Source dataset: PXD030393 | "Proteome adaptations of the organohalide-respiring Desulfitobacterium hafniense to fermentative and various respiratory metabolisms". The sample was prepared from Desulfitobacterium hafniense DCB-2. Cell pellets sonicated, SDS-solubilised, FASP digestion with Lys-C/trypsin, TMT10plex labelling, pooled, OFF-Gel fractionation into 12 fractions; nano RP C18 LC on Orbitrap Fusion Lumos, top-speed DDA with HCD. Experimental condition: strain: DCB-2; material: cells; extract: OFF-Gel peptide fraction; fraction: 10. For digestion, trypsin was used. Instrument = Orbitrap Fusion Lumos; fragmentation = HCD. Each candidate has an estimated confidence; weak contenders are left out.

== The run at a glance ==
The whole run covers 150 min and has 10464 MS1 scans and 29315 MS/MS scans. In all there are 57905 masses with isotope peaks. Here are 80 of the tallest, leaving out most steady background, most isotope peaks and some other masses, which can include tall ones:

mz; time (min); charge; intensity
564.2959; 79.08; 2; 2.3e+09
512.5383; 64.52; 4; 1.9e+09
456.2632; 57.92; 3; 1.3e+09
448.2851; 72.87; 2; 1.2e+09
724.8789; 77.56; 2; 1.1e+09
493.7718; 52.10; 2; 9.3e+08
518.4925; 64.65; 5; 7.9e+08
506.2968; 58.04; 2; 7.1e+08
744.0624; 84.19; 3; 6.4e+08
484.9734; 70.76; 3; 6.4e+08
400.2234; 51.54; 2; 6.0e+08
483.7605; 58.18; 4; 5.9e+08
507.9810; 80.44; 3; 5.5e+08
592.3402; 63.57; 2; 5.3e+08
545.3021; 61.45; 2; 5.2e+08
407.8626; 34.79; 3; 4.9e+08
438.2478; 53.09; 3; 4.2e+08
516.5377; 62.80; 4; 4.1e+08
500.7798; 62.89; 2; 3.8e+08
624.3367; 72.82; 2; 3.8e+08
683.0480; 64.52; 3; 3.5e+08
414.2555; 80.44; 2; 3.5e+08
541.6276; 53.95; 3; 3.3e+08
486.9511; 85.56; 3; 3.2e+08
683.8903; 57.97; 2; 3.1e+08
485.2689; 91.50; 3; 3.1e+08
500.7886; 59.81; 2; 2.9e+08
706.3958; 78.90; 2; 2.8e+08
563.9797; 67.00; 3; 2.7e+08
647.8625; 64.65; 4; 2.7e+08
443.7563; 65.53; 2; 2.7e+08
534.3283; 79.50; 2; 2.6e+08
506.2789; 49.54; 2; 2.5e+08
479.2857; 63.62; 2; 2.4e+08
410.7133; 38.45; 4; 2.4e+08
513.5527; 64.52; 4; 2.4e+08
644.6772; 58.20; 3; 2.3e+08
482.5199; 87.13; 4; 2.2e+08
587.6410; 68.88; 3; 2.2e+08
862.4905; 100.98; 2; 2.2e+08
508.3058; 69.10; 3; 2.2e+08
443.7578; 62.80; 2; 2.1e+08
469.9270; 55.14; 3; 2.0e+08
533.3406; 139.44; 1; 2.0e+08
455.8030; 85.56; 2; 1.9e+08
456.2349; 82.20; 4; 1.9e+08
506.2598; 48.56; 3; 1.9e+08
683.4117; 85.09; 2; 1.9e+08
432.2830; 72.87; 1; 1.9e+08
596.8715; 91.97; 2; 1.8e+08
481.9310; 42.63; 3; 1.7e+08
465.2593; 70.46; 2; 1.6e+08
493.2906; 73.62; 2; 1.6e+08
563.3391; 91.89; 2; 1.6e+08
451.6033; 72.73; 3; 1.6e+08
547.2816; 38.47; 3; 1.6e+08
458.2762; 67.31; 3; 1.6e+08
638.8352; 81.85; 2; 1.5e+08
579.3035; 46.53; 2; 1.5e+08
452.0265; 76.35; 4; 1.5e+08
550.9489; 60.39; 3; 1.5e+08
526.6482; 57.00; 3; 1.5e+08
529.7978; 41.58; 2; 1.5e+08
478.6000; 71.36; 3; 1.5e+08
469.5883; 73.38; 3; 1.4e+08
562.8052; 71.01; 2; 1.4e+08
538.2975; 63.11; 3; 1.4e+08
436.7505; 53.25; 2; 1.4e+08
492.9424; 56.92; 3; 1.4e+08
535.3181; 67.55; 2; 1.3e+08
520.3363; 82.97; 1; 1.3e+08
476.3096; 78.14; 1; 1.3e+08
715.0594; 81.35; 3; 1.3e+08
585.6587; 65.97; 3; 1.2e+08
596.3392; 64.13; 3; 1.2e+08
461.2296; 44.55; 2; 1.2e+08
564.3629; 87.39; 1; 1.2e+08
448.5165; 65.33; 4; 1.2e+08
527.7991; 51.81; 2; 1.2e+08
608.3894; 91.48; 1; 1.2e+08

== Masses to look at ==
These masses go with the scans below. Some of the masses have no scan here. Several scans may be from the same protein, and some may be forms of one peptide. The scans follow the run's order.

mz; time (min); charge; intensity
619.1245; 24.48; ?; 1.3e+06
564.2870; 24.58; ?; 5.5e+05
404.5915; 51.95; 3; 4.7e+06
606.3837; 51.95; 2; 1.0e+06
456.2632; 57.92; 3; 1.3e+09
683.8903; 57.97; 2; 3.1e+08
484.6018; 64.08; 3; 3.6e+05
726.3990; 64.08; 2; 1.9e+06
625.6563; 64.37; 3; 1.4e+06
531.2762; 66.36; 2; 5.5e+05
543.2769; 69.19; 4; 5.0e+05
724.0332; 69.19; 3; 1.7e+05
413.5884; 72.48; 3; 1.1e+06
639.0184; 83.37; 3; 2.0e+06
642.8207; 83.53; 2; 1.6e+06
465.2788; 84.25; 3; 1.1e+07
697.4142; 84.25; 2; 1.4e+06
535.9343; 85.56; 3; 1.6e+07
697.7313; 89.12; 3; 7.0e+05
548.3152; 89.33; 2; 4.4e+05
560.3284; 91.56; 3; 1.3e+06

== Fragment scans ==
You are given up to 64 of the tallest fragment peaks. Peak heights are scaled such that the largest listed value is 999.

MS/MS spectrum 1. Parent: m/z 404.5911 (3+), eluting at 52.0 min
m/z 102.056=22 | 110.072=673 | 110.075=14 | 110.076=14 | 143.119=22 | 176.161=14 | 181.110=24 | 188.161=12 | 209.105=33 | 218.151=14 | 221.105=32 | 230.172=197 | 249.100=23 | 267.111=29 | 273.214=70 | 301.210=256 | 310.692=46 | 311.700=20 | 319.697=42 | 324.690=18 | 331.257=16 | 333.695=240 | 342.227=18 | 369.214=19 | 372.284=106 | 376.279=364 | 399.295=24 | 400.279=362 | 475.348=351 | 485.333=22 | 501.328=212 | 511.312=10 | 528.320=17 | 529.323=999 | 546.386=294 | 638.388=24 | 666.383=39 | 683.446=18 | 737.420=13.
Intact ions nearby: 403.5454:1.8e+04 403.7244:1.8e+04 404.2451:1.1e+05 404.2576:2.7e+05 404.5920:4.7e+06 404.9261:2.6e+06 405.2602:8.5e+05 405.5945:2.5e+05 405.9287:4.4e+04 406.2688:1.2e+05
Explained peaks: 376.279 [y1], 475.348 [y2], 546.386 [y3], 683.446 [y4], 342.227 [y4++], 301.210 [b1], 400.279 [b2], 529.323 [b3], 666.383 [b4], 333.695 [b4++], 737.420 [b5], 369.214 [b5++], 511.312 [b3-H2O], 324.690 [b4-H2O++], 273.214 [a1], 372.284 [a2], 501.328 [a3], 638.388 [a4], 181.110 [HA-CO internal], 209.105 [HA internal], 249.100 [EH-H2O internal], 267.111 [EH internal], 102.056 [imm(E)], 110.072 [imm(H)], 230.172 [whole tag]
Peptide matches:
1. (tmt)-AVEHAVK(tmt) (confident)

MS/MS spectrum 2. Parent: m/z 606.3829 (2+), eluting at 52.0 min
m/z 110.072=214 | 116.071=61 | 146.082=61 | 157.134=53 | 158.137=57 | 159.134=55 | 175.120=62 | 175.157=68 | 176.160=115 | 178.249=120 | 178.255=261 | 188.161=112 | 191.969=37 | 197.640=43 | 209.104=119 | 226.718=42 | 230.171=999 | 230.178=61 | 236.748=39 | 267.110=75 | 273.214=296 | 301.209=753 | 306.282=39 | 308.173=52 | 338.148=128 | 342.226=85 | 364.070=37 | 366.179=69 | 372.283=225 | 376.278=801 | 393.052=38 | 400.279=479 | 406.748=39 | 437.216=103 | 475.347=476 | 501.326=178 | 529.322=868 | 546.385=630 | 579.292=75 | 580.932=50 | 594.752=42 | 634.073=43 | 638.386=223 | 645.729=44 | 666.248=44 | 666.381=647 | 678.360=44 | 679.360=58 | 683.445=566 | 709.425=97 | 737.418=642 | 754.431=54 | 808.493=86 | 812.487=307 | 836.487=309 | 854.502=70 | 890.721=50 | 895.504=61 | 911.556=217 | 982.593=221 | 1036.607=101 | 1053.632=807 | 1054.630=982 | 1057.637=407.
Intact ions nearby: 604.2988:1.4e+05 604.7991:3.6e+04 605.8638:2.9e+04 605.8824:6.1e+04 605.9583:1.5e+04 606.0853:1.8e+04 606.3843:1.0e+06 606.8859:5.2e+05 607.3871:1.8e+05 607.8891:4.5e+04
The same neutral mass as scan 1, in a different charge state and at about the same time. Recurring here: that scan's b3, b4, b5, y1, y2, y3, y4 and y4++.
Explained peaks: 376.278 [y1], 475.347 [y2], 546.385 [y3], 683.445 [y4], 342.226 [y4++], 812.487 [y5], 406.748 [y5++], 911.556 [y6], 301.209 [b1], 400.279 [b2], 529.322 [b3], 666.381 [b4], 737.418 [b5], 836.487 [b6], 273.214 [a1], 372.283 [a2], 501.326 [a3], 638.386 [a4], 709.425 [a5], 808.493 [a6], 209.104 [HA internal], 267.110 [EH internal], 308.173 [HAV internal], 338.148 [EHA internal], 366.179 [VEH internal], 437.216 [VEHA internal], 110.072 [imm(H)], 230.171 [whole tag]
Peptide matches:
1. (tmt)-AVEHAVK(tmt) (confident)

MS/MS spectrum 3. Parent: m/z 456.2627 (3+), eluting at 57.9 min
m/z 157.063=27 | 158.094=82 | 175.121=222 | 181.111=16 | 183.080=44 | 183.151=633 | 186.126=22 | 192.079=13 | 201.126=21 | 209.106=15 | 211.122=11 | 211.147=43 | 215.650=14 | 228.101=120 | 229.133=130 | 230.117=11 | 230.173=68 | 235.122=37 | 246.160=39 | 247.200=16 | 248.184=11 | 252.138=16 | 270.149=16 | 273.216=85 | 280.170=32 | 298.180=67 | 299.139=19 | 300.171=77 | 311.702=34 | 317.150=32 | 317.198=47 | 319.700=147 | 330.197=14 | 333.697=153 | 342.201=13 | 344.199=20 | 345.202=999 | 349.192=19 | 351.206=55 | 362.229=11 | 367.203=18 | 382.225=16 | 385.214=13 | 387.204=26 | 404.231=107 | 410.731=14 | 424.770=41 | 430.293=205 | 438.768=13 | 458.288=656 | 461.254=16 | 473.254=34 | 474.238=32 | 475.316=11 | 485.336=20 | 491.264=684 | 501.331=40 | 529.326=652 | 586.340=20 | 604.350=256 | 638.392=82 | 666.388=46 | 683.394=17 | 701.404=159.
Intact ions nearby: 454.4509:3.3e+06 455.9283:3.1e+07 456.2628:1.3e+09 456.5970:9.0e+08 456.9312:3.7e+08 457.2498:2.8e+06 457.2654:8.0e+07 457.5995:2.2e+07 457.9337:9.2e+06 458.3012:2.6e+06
Explained peaks: 175.121 [y1], 246.160 [y2], 317.198 [y3], 404.231 [y4], 491.264 [y5], 604.350 [y6], 701.404 [y7], 351.206 [y7++], 345.202 [b1], 458.288 [b2], 529.326 [b3], 666.388 [b4], 333.697 [b4++], 382.225 [b5++], 438.768 [b6++], 158.094 [y1-NH3], 229.133 [y2-NH3], 300.171 [y3-NH3], 387.204 [y4-NH3], 473.254 [y5-H2O], 474.238 [y5-NH3], 586.340 [y6-H2O], 683.394 [y7-H2O], 342.201 [y7-H2O++], 410.731 [y8-H2O++], 430.293 [a2], 501.331 [a3], 638.392 [a4], 181.111 [AH-CO internal], 183.151 [PI-CO internal], 201.126 [IS internal], 209.106 [AH internal], 211.147 [PI internal], 230.117 [SAA internal], 235.122 [HP internal], 280.170 [PIS-H2O internal], 298.180 [PIS internal], 317.150 [SSAA internal], 385.214 [PISS internal], 230.173 [whole tag]
Peptide matches:
1. (tmt)-DIAHPISSAAR (confident)

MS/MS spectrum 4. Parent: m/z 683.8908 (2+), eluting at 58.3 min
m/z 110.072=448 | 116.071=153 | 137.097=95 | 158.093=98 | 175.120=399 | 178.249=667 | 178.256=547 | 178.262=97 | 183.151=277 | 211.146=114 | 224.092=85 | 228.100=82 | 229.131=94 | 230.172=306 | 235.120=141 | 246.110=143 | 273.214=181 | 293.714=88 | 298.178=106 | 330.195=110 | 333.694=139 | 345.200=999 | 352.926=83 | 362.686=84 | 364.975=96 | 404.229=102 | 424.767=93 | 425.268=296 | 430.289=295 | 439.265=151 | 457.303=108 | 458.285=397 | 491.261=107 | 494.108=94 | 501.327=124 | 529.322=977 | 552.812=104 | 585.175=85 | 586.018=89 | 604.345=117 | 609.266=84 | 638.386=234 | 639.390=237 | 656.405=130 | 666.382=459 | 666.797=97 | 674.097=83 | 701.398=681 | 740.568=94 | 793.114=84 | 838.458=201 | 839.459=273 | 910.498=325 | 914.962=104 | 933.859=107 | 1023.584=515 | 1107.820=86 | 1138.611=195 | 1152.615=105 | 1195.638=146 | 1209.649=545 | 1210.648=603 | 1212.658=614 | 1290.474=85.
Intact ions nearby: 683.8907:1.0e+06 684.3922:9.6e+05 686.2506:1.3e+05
Same neutral mass as scan 3, in a different charge state and at about the same time. Recurring here: that scan's b2, b3, b4, y1, y4, y5, y6 and y7.
Explained peaks: 175.120 [y1], 404.229 [y4], 491.261 [y5], 604.345 [y6], 701.398 [y7], 838.458 [y8], 345.200 [b1], 458.285 [b2], 529.322 [b3], 666.382 [b4], 158.093 [y1-NH3], 229.131 [y2-NH3], 430.289 [a2], 501.327 [a3], 638.386 [a4], 228.100 [SSA-H2O internal], 246.110 [SSA internal], 298.178 [PIS internal], 110.072 [imm(H)], 230.172 [whole tag]
Peptide matches:
1. (tmt)-DIAHPISSAAR (confident)

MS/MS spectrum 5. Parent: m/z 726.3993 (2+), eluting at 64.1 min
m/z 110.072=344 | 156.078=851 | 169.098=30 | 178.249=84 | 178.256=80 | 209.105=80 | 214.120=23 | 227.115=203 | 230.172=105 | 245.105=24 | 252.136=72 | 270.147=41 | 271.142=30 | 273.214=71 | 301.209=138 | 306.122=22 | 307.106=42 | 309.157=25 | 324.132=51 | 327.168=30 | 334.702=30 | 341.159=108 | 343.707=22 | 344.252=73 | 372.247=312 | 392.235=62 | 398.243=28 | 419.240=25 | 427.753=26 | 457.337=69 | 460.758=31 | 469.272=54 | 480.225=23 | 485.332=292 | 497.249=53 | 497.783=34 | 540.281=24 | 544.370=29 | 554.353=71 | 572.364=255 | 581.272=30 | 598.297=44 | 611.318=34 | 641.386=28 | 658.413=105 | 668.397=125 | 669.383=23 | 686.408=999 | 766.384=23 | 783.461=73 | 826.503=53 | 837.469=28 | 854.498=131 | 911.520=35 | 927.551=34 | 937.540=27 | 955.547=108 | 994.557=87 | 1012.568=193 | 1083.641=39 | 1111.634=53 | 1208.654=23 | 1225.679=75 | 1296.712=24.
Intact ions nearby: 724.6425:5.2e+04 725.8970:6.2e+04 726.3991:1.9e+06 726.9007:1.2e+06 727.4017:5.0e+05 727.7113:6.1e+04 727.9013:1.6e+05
Explained peaks: 156.078 [y1], 227.115 [y2], 341.159 [y3], 497.249 [y5], 598.297 [y6], 766.384 [y8], 301.209 [b1], 372.247 [b2], 485.332 [b3], 572.364 [b4], 686.408 [b5], 783.461 [b6], 854.498 [b7], 955.547 [b8], 1012.568 [b9], 1111.634 [b10], 1225.679 [b11], 1296.712 [b12], 209.105 [y2-H2O], 324.132 [y3-NH3], 480.225 [y5-NH3], 581.272 [y6-NH3], 554.353 [b4-H2O], 668.397 [b5-H2O], 669.383 [b5-NH3], 837.469 [b7-NH3], 937.540 [b8-H2O], 994.557 [b9-H2O], 1208.654 [b11-NH3], 273.214 [a1], 344.252 [a2], 457.337 [a3], 544.370 [a4], 658.413 [a5], 826.503 [a7], 927.551 [a8], 1083.641 [a10], 169.098 [PA internal], 214.120 [VN internal], 252.136 [PAT-H2O internal], 270.147 [PAT internal], 271.142 [GVN internal], 327.168 [PATG internal], 540.281 [PATGVN internal], 110.072 [imm(H)], 230.172 [whole tag]
Peptide matches:
1. (tmt)-AAISNPATGVNAH (confident)

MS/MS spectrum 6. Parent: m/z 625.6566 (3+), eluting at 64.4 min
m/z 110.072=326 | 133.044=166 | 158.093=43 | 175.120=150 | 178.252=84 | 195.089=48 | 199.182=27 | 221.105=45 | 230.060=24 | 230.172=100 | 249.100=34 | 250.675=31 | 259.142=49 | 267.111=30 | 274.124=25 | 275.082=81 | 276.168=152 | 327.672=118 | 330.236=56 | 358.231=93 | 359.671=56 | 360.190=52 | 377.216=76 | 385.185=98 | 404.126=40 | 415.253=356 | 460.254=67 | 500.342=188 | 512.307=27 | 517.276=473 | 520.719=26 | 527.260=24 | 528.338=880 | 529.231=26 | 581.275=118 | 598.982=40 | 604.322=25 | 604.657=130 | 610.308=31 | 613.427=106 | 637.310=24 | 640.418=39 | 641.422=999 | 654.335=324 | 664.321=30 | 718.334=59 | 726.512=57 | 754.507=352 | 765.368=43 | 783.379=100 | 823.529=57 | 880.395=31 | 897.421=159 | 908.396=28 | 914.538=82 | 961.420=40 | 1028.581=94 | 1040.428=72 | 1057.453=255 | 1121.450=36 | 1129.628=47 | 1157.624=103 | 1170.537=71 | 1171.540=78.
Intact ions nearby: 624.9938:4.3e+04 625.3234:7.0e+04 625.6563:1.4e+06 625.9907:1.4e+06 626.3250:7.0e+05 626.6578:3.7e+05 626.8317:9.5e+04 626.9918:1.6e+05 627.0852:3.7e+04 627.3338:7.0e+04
Explained peaks: 175.120 [y1], 276.168 [y2], 377.216 [y3], 581.275 [y5], 718.334 [y6], 359.671 [y6++], 961.420 [y8], 1121.450 [y9], 358.231 [b1], 415.253 [b2], 528.338 [b3], 641.422 [b4], 754.507 [b5], 914.538 [b6], 1028.581 [b7], 1157.624 [b8], 158.093 [y1-NH3], 259.142 [y2-NH3], 360.190 [y3-NH3], 460.254 [y4-CH4SO], 517.276 [y5-CH4SO], 654.335 [y6-CH4SO], 327.672 [y6-CH4SO++], 783.379 [y7-CH4SO], 897.421 [y8-CH4SO], 1057.453 [y9-CH4SO], 1170.537 [y10-CH4SO], 330.236 [a1], 500.342 [a3], 613.427 [a4], 726.512 [a5], 1129.628 [a8], 604.322 [p-CH4SO+++], 195.089 [HG internal], 249.100 [EH-H2O internal], 267.111 [EH internal], 274.124 [IC(cam) internal], 275.082 [C(cam)N internal], 404.126 [C(cam)NE internal], 110.072 [imm(H)], 133.044 [imm(C(cam))], 230.172 [whole tag], 1171.540 [y10-CH4SO 13C]
Peptide matches:
1. (tmt)-QGLLIC(cam)NEHGM(ox)TTR (confident)

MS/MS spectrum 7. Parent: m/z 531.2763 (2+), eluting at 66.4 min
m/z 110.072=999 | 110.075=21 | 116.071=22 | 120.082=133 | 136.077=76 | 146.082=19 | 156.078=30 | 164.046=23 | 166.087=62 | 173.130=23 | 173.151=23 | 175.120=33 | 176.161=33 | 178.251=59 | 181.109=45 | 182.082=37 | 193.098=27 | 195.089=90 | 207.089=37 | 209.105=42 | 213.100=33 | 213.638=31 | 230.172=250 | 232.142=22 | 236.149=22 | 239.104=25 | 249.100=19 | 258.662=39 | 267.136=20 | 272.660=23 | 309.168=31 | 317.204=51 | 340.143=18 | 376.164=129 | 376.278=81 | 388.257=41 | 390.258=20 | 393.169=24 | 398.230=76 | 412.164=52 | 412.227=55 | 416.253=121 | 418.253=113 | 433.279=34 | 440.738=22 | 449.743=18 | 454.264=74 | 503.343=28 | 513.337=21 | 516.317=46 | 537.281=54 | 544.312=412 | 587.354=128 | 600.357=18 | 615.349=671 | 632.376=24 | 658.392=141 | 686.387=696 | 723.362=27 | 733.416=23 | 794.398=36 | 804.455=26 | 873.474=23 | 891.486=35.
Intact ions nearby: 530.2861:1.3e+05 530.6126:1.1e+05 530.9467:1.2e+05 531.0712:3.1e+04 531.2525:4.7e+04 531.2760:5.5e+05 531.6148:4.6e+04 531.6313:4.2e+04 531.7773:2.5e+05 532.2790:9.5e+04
Explained peaks: 182.082 [y1], 239.104 [y2], 376.164 [y3], 416.253 [b1], 544.312 [b2], 615.349 [b3], 686.387 [b4], 412.227 [b5++], 440.738 [b6++], 388.257 [a1], 516.317 [a2], 587.354 [a3], 658.392 [a4], 181.109 [AH-CO internal], 195.089 [HG internal], 209.105 [AH internal], 110.072 [imm(H)], 136.077 [imm(Y)], 230.172 [whole tag]
Peptide matches:
1. (tmt)-WQAAHGY (fairly confident)

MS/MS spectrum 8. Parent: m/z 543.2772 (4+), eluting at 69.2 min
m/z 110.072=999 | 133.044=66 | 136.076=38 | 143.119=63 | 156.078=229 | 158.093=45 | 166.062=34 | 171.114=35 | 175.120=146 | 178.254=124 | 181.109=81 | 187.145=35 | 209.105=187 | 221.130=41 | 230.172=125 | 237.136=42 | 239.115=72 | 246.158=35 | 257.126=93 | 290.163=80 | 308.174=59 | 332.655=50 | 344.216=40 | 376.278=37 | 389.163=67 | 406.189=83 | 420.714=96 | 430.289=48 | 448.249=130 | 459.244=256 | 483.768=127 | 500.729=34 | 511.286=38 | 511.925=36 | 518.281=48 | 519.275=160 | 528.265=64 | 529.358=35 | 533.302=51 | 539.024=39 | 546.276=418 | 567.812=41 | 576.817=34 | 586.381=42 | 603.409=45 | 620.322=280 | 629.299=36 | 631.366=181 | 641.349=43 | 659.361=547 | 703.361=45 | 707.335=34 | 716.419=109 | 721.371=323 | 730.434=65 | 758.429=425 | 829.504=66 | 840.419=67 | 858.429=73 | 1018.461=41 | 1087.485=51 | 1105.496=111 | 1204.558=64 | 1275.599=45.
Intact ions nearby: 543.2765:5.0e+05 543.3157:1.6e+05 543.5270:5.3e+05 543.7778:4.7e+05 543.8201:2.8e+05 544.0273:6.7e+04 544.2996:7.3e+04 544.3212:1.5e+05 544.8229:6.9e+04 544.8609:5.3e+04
Explained peaks: 175.120 [y1], 246.158 [y2], 406.189 [y3], 519.275 [y4], 620.322 [y5], 721.371 [y6], 858.429 [y7], 1018.461 [y8], 1105.496 [y9], 1204.558 [y10], 1275.599 [y11], 344.216 [b1], 459.244 [b2], 546.276 [b3], 659.361 [b4], 758.429 [b5], 448.249 [b6++], 483.768 [b7++], 533.302 [b8++], 576.817 [b9++], 158.093 [y1-NH3], 389.163 [y3-NH3], 703.361 [y6-H2O], 840.419 [y7-H2O], 420.714 [y7-H2O++], 500.729 [y8-H2O++], 1087.485 [y9-H2O], 629.299 [y11-H2O++], 528.265 [b3-H2O], 641.349 [b4-H2O], 567.812 [b9-H2O++], 518.281 [a3], 631.366 [a4], 730.434 [a5], 539.024 [p-NH3++++], 143.119 [AV-CO internal], 171.114 [AV internal], 181.109 [HA-CO internal], 209.105 [HA internal], 237.136 [VH internal], 239.115 [HT internal], 308.174 [VHA internal], 110.072 [imm(H)], 133.044 [imm(C(cam))], 230.172 [whole tag]
Peptide matches:
1. (tmt)-NDSLVHAVSC(cam)HTTLC(cam)AR (confident)

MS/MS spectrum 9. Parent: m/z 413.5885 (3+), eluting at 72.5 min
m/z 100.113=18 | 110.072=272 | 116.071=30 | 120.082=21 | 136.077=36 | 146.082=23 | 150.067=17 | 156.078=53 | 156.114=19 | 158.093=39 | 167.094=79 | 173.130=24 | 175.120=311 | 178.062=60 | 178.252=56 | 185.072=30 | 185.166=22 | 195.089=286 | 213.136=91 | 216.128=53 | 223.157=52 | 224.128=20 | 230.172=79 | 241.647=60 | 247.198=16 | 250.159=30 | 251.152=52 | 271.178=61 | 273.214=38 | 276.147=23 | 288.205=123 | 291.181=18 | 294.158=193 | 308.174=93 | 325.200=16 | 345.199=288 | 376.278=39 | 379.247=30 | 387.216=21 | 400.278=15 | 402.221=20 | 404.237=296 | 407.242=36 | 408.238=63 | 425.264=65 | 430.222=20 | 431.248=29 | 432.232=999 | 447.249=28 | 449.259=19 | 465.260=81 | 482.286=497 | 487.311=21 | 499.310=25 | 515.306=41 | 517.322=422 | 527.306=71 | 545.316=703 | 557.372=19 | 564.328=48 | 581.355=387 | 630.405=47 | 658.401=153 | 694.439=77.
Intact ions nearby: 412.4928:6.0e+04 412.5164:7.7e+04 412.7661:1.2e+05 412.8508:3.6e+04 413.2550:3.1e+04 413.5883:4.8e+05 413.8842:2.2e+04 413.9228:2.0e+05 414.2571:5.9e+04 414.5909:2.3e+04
Explained peaks: 175.120 [y1], 288.205 [y2], 425.264 [y3], 213.136 [y3++], 482.286 [y4], 241.647 [y4++], 581.355 [y5], 291.181 [y5++], 694.439 [y6], 345.199 [b1], 432.232 [b2], 545.316 [b3], 658.401 [b4], 158.093 [y1-NH3], 271.178 [y2-NH3], 408.238 [y3-NH3], 465.260 [y4-NH3], 564.328 [y5-NH3], 527.306 [b3-H2O], 404.237 [a2], 517.322 [a3], 630.405 [a4], 167.094 [GH-CO internal], 195.089 [GH internal], 223.157 [HL-CO internal], 251.152 [HL internal], 294.158 [VGH internal], 308.174 [GHL internal], 407.242 [IVGH internal], 110.072 [imm(H)], 230.172 [whole tag]
Peptide matches:
1. (tmt)-DSIIVGHLR (confident)

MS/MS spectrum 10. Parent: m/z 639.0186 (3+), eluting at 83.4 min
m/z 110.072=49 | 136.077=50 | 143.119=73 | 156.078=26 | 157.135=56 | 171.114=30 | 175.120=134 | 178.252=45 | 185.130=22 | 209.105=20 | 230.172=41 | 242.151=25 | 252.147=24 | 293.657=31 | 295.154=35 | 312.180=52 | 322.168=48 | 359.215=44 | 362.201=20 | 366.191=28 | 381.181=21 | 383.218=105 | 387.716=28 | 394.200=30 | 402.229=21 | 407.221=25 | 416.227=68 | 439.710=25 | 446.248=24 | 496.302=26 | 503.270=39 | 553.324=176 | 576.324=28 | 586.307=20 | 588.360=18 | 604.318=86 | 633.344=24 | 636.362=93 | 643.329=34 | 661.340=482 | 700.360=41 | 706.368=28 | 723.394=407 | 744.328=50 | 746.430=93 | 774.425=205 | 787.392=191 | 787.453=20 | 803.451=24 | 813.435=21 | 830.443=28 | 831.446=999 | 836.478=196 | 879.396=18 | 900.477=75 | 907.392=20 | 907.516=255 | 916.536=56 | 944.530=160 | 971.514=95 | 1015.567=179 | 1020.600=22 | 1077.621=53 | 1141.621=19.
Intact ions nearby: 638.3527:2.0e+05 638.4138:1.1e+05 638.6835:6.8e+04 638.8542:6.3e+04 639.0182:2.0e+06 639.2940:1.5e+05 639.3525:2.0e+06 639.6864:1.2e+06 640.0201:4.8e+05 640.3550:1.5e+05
Explained peaks: 175.120 [y1], 312.180 [y2], 383.218 [y3], 496.302 [y4], 553.324 [y5], 700.360 [y6], 787.392 [y7], 394.200 [y7++], 900.477 [y8], 971.514 [y9], 1141.621 [y11], 359.215 [b1], 446.248 [b2], 503.270 [b3], 604.318 [b4], 661.340 [b5], 774.425 [b6], 831.446 [b7], 944.530 [b8], 1015.567 [b9], 295.154 [y2-NH3], 366.191 [y3-NH3], 636.362 [y6-CH4SO], 723.394 [y7-CH4SO], 362.201 [y7-CH4SO++], 836.478 [y8-CH4SO], 907.516 [y9-CH4SO], 1020.600 [y10-CH4SO], 1077.621 [y11-CH4SO], 586.307 [b4-H2O], 643.329 [b5-H2O], 813.435 [b7-H2O], 576.324 [a4], 746.430 [a6], 803.451 [a7], 916.536 [a8], 633.344 [p-NH3+++], 143.119 [GL-CO internal], 157.135 [IA-CO internal], 171.114 [GL internal], 185.130 [IA internal], 209.105 [AH internal], 242.151 [GIA internal], 110.072 [imm(H)], 230.172 [whole tag]
Peptide matches:
1. (tmt)-ESGTGLGIAISM(ox)GIAHR (confident)

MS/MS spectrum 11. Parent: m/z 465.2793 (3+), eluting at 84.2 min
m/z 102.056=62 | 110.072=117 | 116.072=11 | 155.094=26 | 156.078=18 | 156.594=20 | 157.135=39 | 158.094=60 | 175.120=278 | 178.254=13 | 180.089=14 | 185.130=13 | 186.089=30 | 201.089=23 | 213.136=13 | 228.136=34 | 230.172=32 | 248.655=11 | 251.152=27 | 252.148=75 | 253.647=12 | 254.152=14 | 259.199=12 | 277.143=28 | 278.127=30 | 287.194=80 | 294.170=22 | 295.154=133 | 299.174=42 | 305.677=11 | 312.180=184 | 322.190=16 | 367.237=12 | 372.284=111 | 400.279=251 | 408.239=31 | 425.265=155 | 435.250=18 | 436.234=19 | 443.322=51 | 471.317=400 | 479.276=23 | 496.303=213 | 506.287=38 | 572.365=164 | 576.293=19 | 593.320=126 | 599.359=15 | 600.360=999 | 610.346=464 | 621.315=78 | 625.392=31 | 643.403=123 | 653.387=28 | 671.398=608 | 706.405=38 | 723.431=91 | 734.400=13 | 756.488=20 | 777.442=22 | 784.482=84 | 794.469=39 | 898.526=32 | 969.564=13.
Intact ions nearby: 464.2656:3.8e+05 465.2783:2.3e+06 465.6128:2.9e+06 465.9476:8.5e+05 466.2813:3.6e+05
Explained peaks: 175.120 [y1], 312.180 [y2], 156.594 [y2++], 425.265 [y3], 213.136 [y3++], 496.303 [y4], 248.655 [y4++], 610.346 [y5], 305.677 [y5++], 723.431 [y6], 794.469 [y7], 287.194 [b1], 400.279 [b2], 471.317 [b3], 600.360 [b4], 671.398 [b5], 784.482 [b6], 898.526 [b7], 969.564 [b8], 158.094 [y1-NH3], 294.170 [y2-H2O], 295.154 [y2-NH3], 408.239 [y3-NH3], 479.276 [y4-NH3], 593.320 [y5-NH3], 706.405 [y6-NH3], 777.442 [y7-NH3], 653.387 [b5-H2O], 259.199 [a1], 372.284 [a2], 443.322 [a3], 572.365 [a4], 643.403 [a5], 756.488 [a6], 157.135 [IA-CO internal], 185.130 [IA internal], 186.089 [NA internal], 201.089 [AE internal], 228.136 [LN internal], 251.152 [IH internal], 299.174 [ALN internal], 322.190 [AIH internal], 436.234 [NAIH internal], 102.056 [imm(E)], 110.072 [imm(H)], 230.172 [whole tag]
Peptide matches:
1. (tmt)-GIAEALNAIHR (confident)

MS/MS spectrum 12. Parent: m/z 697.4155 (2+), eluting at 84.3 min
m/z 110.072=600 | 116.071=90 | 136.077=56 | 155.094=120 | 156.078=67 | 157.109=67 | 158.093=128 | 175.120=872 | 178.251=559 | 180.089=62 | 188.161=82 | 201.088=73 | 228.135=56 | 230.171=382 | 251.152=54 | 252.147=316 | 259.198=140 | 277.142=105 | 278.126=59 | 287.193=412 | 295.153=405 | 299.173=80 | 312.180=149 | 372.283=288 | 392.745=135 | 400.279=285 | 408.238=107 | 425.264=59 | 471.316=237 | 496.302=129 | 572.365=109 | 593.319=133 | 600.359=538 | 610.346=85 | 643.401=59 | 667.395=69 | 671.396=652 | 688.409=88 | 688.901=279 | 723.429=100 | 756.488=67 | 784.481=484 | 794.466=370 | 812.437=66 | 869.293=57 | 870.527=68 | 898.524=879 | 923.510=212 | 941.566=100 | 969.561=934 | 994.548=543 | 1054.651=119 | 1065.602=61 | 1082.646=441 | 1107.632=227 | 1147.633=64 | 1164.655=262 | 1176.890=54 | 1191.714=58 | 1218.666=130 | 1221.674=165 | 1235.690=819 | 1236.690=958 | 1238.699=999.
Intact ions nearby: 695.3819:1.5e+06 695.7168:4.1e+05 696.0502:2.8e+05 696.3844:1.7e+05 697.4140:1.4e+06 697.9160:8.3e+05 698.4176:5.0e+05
The same neutral mass as scan 11, at another charge and at about the same time. Shared peaks include that scan's b8, y1, y2, y3, y4, y5, y6 and y7.
Explained peaks: 175.120 [y1], 312.180 [y2], 425.264 [y3], 496.302 [y4], 610.346 [y5], 723.429 [y6], 794.466 [y7], 923.510 [y8], 994.548 [y9], 1107.632 [y10], 287.193 [b1], 400.279 [b2], 471.316 [b3], 600.359 [b4], 671.396 [b5], 784.481 [b6], 898.524 [b7], 969.561 [b8], 1082.646 [b9], 157.109 [y1-H2O], 158.093 [y1-NH3], 295.153 [y2-NH3], 408.238 [y3-NH3], 593.319 [y5-NH3], 259.198 [a1], 372.283 [a2], 572.365 [a4], 643.401 [a5], 756.488 [a6], 870.527 [a7], 941.566 [a8], 1054.651 [a9], 688.409 [p-H2O++], 688.901 [p-NH3++], 201.088 [AE internal], 228.135 [LN internal], 251.152 [IH internal], 299.173 [ALN internal], 110.072 [imm(H)], 230.171 [whole tag]
Peptide matches:
1. (tmt)-GIAEALNAIHR (confident)

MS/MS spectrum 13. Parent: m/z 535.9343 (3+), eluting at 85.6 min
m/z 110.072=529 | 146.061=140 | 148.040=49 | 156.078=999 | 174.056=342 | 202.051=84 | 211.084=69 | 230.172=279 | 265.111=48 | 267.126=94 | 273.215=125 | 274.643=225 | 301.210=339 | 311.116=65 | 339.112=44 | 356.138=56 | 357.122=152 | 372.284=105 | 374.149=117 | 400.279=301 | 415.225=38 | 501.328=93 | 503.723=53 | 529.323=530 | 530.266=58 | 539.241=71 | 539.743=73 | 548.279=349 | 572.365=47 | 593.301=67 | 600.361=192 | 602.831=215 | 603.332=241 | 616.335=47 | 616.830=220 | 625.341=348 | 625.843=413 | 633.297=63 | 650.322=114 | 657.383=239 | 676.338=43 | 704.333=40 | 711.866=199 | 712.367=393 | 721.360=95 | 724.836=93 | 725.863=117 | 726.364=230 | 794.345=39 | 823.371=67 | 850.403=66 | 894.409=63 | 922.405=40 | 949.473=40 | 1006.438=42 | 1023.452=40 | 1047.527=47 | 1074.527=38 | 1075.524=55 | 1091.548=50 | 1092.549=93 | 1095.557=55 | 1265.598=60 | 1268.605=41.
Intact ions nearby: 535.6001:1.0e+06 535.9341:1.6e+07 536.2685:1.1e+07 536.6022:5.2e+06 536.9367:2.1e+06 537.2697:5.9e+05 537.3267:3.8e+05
Explained peaks: 539.241 [y9++], 400.279 [b2], 529.323 [b3], 372.284 [a2], 501.328 [a3], 530.266 [p-NH3+++], 230.172 [whole tag], 539.743 [y9++ 13C]
Peptide matches:
1. (tmt)-IGESGYAYM(ox)VDR (tentative)

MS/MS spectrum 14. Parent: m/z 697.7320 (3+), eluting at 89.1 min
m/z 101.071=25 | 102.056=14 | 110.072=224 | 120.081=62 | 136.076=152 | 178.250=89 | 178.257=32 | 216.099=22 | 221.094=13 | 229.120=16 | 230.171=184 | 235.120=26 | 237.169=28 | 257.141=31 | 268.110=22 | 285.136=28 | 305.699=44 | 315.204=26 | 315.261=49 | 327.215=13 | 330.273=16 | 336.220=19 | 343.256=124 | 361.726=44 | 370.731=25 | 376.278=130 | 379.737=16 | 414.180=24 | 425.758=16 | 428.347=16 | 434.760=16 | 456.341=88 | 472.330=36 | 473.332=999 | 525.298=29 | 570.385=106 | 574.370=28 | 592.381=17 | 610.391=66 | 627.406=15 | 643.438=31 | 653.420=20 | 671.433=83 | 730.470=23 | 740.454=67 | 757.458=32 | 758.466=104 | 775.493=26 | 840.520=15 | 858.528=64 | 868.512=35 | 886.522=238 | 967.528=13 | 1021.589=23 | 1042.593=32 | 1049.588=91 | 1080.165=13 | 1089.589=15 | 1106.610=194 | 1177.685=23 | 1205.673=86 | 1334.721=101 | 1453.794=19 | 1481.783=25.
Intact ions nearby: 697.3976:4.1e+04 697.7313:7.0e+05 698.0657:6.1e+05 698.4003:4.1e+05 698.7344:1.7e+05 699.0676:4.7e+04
Explained peaks: 376.278 [y1], 473.332 [y2], 237.169 [y2++], 610.391 [y3], 305.699 [y3++], 757.458 [y4], 1042.593 [y7], 343.256 [b1], 456.341 [b2], 570.385 [b3], 671.433 [b4], 758.466 [b5], 886.522 [b6], 1049.588 [b7], 1106.610 [b8], 1205.673 [b9], 1334.721 [b10], 1481.783 [b11], 592.381 [y3-H2O], 653.420 [b4-H2O], 740.454 [b5-H2O], 868.512 [b6-H2O], 1089.589 [b8-NH3], 315.261 [a1], 428.347 [a2], 643.438 [a4], 730.470 [a5], 858.528 [a6], 1021.589 [a7], 1177.685 [a9], 1453.794 [a11], 216.099 [NT internal], 221.094 [YG internal], 229.120 [VE internal], 235.120 [HP internal], 257.141 [FH-CO internal], 285.136 [FH internal], 414.180 [EFH internal], 101.071 [imm(Q)], 102.056 [imm(E)], 110.072 [imm(H)], 120.081 [imm(F)], 136.076 [imm(Y)], 230.171 [whole tag]
Peptide matches:
1. (tmt)-LINTSQYGVEFHPK(tmt) (confident)

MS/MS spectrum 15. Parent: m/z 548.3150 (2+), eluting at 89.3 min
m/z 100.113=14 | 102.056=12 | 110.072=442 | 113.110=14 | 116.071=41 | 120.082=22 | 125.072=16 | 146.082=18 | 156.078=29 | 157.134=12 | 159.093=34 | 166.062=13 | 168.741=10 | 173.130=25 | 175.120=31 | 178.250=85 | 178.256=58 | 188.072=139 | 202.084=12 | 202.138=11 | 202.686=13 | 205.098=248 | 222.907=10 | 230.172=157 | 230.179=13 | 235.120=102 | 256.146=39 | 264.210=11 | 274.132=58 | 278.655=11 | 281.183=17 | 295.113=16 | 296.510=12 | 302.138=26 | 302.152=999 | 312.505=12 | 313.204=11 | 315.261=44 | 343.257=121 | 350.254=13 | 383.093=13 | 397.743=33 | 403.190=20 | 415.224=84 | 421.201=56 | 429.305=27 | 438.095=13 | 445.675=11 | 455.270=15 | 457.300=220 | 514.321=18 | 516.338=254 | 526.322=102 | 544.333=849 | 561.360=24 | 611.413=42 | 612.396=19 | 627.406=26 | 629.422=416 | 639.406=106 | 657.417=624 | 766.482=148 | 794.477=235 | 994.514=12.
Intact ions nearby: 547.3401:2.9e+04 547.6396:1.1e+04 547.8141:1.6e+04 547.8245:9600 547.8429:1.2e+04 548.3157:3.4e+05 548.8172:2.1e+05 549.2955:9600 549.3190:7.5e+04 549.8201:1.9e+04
Explained peaks: 205.098 [y1], 302.152 [y2], 343.257 [b1], 457.300 [b2], 544.333 [b3], 657.417 [b4], 794.477 [b5], 397.743 [b5++], 421.201 [y3-H2O], 526.322 [b3-H2O], 639.406 [b4-H2O], 315.261 [a1], 429.305 [a2], 516.338 [a3], 629.422 [a4], 766.482 [a5], 202.084 [NS internal], 235.120 [HP internal], 110.072 [imm(H)], 159.093 [imm(W)], 230.172 [whole tag]
Peptide matches:
1. (tmt)-LNSIHPW (confident)

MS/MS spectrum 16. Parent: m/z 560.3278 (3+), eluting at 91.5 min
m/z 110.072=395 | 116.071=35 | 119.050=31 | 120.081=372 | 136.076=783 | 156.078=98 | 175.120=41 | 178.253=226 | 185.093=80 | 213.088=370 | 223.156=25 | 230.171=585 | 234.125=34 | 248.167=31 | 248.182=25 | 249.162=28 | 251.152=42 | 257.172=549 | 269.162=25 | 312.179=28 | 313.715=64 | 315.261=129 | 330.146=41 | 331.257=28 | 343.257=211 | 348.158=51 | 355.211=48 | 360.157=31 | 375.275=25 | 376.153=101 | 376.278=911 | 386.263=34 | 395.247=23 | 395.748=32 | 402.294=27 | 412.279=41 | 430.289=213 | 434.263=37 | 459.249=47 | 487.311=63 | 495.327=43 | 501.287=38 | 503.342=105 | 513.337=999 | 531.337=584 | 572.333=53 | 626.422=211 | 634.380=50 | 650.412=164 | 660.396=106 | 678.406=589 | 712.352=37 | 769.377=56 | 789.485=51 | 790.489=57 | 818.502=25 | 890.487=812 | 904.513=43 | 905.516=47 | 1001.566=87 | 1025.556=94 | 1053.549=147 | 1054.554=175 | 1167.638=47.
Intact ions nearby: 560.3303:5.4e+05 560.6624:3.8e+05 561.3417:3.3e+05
Explained peaks: 376.278 [y1], 513.337 [y2], 257.172 [y2++], 626.422 [y3], 313.715 [y3++], 789.485 [y4], 395.247 [y4++], 904.513 [y5], 1001.566 [y6], 501.287 [y6++], 343.257 [b1], 430.289 [b2], 531.337 [b3], 678.406 [b4], 890.487 [b6], 1053.549 [b7], 495.327 [y2-H2O], 412.279 [b2-H2O], 660.396 [b4-H2O], 315.261 [a1], 402.294 [a2], 503.342 [a3], 650.412 [a4], 1025.556 [a7], 185.093 [PD-CO internal], 213.088 [PD internal], 223.156 [LH-CO internal], 251.152 [LH internal], 360.157 [FPD internal], 376.153 [PDY internal], 110.072 [imm(H)], 120.081 [imm(F)], 136.076 [imm(Y)], 230.171 [whole tag], 905.516 [y5 13C], 1054.554 [b7 13C]
Peptide matches:
1. (tmt)-ISTFPDYLHK(tmt) (confident)

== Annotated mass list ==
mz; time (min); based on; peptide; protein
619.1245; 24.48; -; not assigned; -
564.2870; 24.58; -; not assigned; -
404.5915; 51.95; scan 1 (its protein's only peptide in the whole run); (tmt)-AVEHAVK(tmt); rplM (rests on one peptide)
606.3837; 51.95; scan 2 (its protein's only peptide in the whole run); (tmt)-AVEHAVK(tmt); rplM (rests on one peptide)
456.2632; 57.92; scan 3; (tmt)-DIAHPISSAAR; spoVG
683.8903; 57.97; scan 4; (tmt)-DIAHPISSAAR; spoVG
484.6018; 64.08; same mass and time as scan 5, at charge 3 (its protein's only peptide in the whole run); (tmt)-AAISNPATGVNAH; LPXTG-motif cell wall anchor domain protein (B8FUN8) (rests on one peptide)
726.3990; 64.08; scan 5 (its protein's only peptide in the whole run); (tmt)-AAISNPATGVNAH; LPXTG-motif cell wall anchor domain protein (B8FUN8) (rests on one peptide)
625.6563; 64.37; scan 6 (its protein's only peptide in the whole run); (tmt)-QGLLIC(cam)NEHGM(ox)TTR; FAD-dependent pyridine nucleotide-disulphide oxidoreductase (B8FWR9) (rests on one peptide)
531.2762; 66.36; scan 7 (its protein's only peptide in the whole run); (tmt)-WQAAHGY; N-acetylglucosaminyldiphosphoundecaprenol N-acetyl-beta-D-mannosaminyltransferase (B8FZ05) (rests on one peptide)
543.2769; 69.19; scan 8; (tmt)-NDSLVHAVSC(cam)HTTLC(cam)AR; bis(5'-nucleosyl)-tetraphosphatase (symmetrical) (B8FSY6)
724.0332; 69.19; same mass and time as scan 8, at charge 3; (tmt)-NDSLVHAVSC(cam)HTTLC(cam)AR; bis(5'-nucleosyl)-tetraphosphatase (symmetrical) (B8FSY6)
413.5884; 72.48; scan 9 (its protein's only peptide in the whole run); (tmt)-DSIIVGHLR; Uncharacterized protein (B8FWZ6) (rests on one peptide)
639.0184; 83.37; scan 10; (tmt)-ESGTGLGIAISM(ox)GIAHR; histidine kinase (B8FY92)
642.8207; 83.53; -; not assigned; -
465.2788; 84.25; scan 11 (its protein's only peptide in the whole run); (tmt)-GIAEALNAIHR; flgK (rests on one peptide)
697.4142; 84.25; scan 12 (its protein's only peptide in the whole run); (tmt)-GIAEALNAIHR; flgK (rests on one peptide)
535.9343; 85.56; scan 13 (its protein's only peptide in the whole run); (tmt)-IGESGYAYM(ox)VDR (uncertain); Methyl-accepting chemotaxis sensory transducer with Cache sensor (B8G2H9), if the peptide is right (rests on one peptide)
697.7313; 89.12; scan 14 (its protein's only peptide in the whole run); (tmt)-LINTSQYGVEFHPK(tmt); FAD dependent oxidoreductase (B8FX11) (rests on one peptide)
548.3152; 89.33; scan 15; (tmt)-LNSIHPW; bis(5'-nucleosyl)-tetraphosphatase (symmetrical) (B8FSY6)
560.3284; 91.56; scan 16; (tmt)-ISTFPDYLHK(tmt); AAA ATPase (B8FRU1)

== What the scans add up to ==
- Scans 8 and 15: 2 peptides of bis(5'-nucleosyl)-tetraphosphatase (symmetrical) (Dhaf_3989, B8FSY6). These scans cover residues 116-132 and 185-191 of its 205 residues.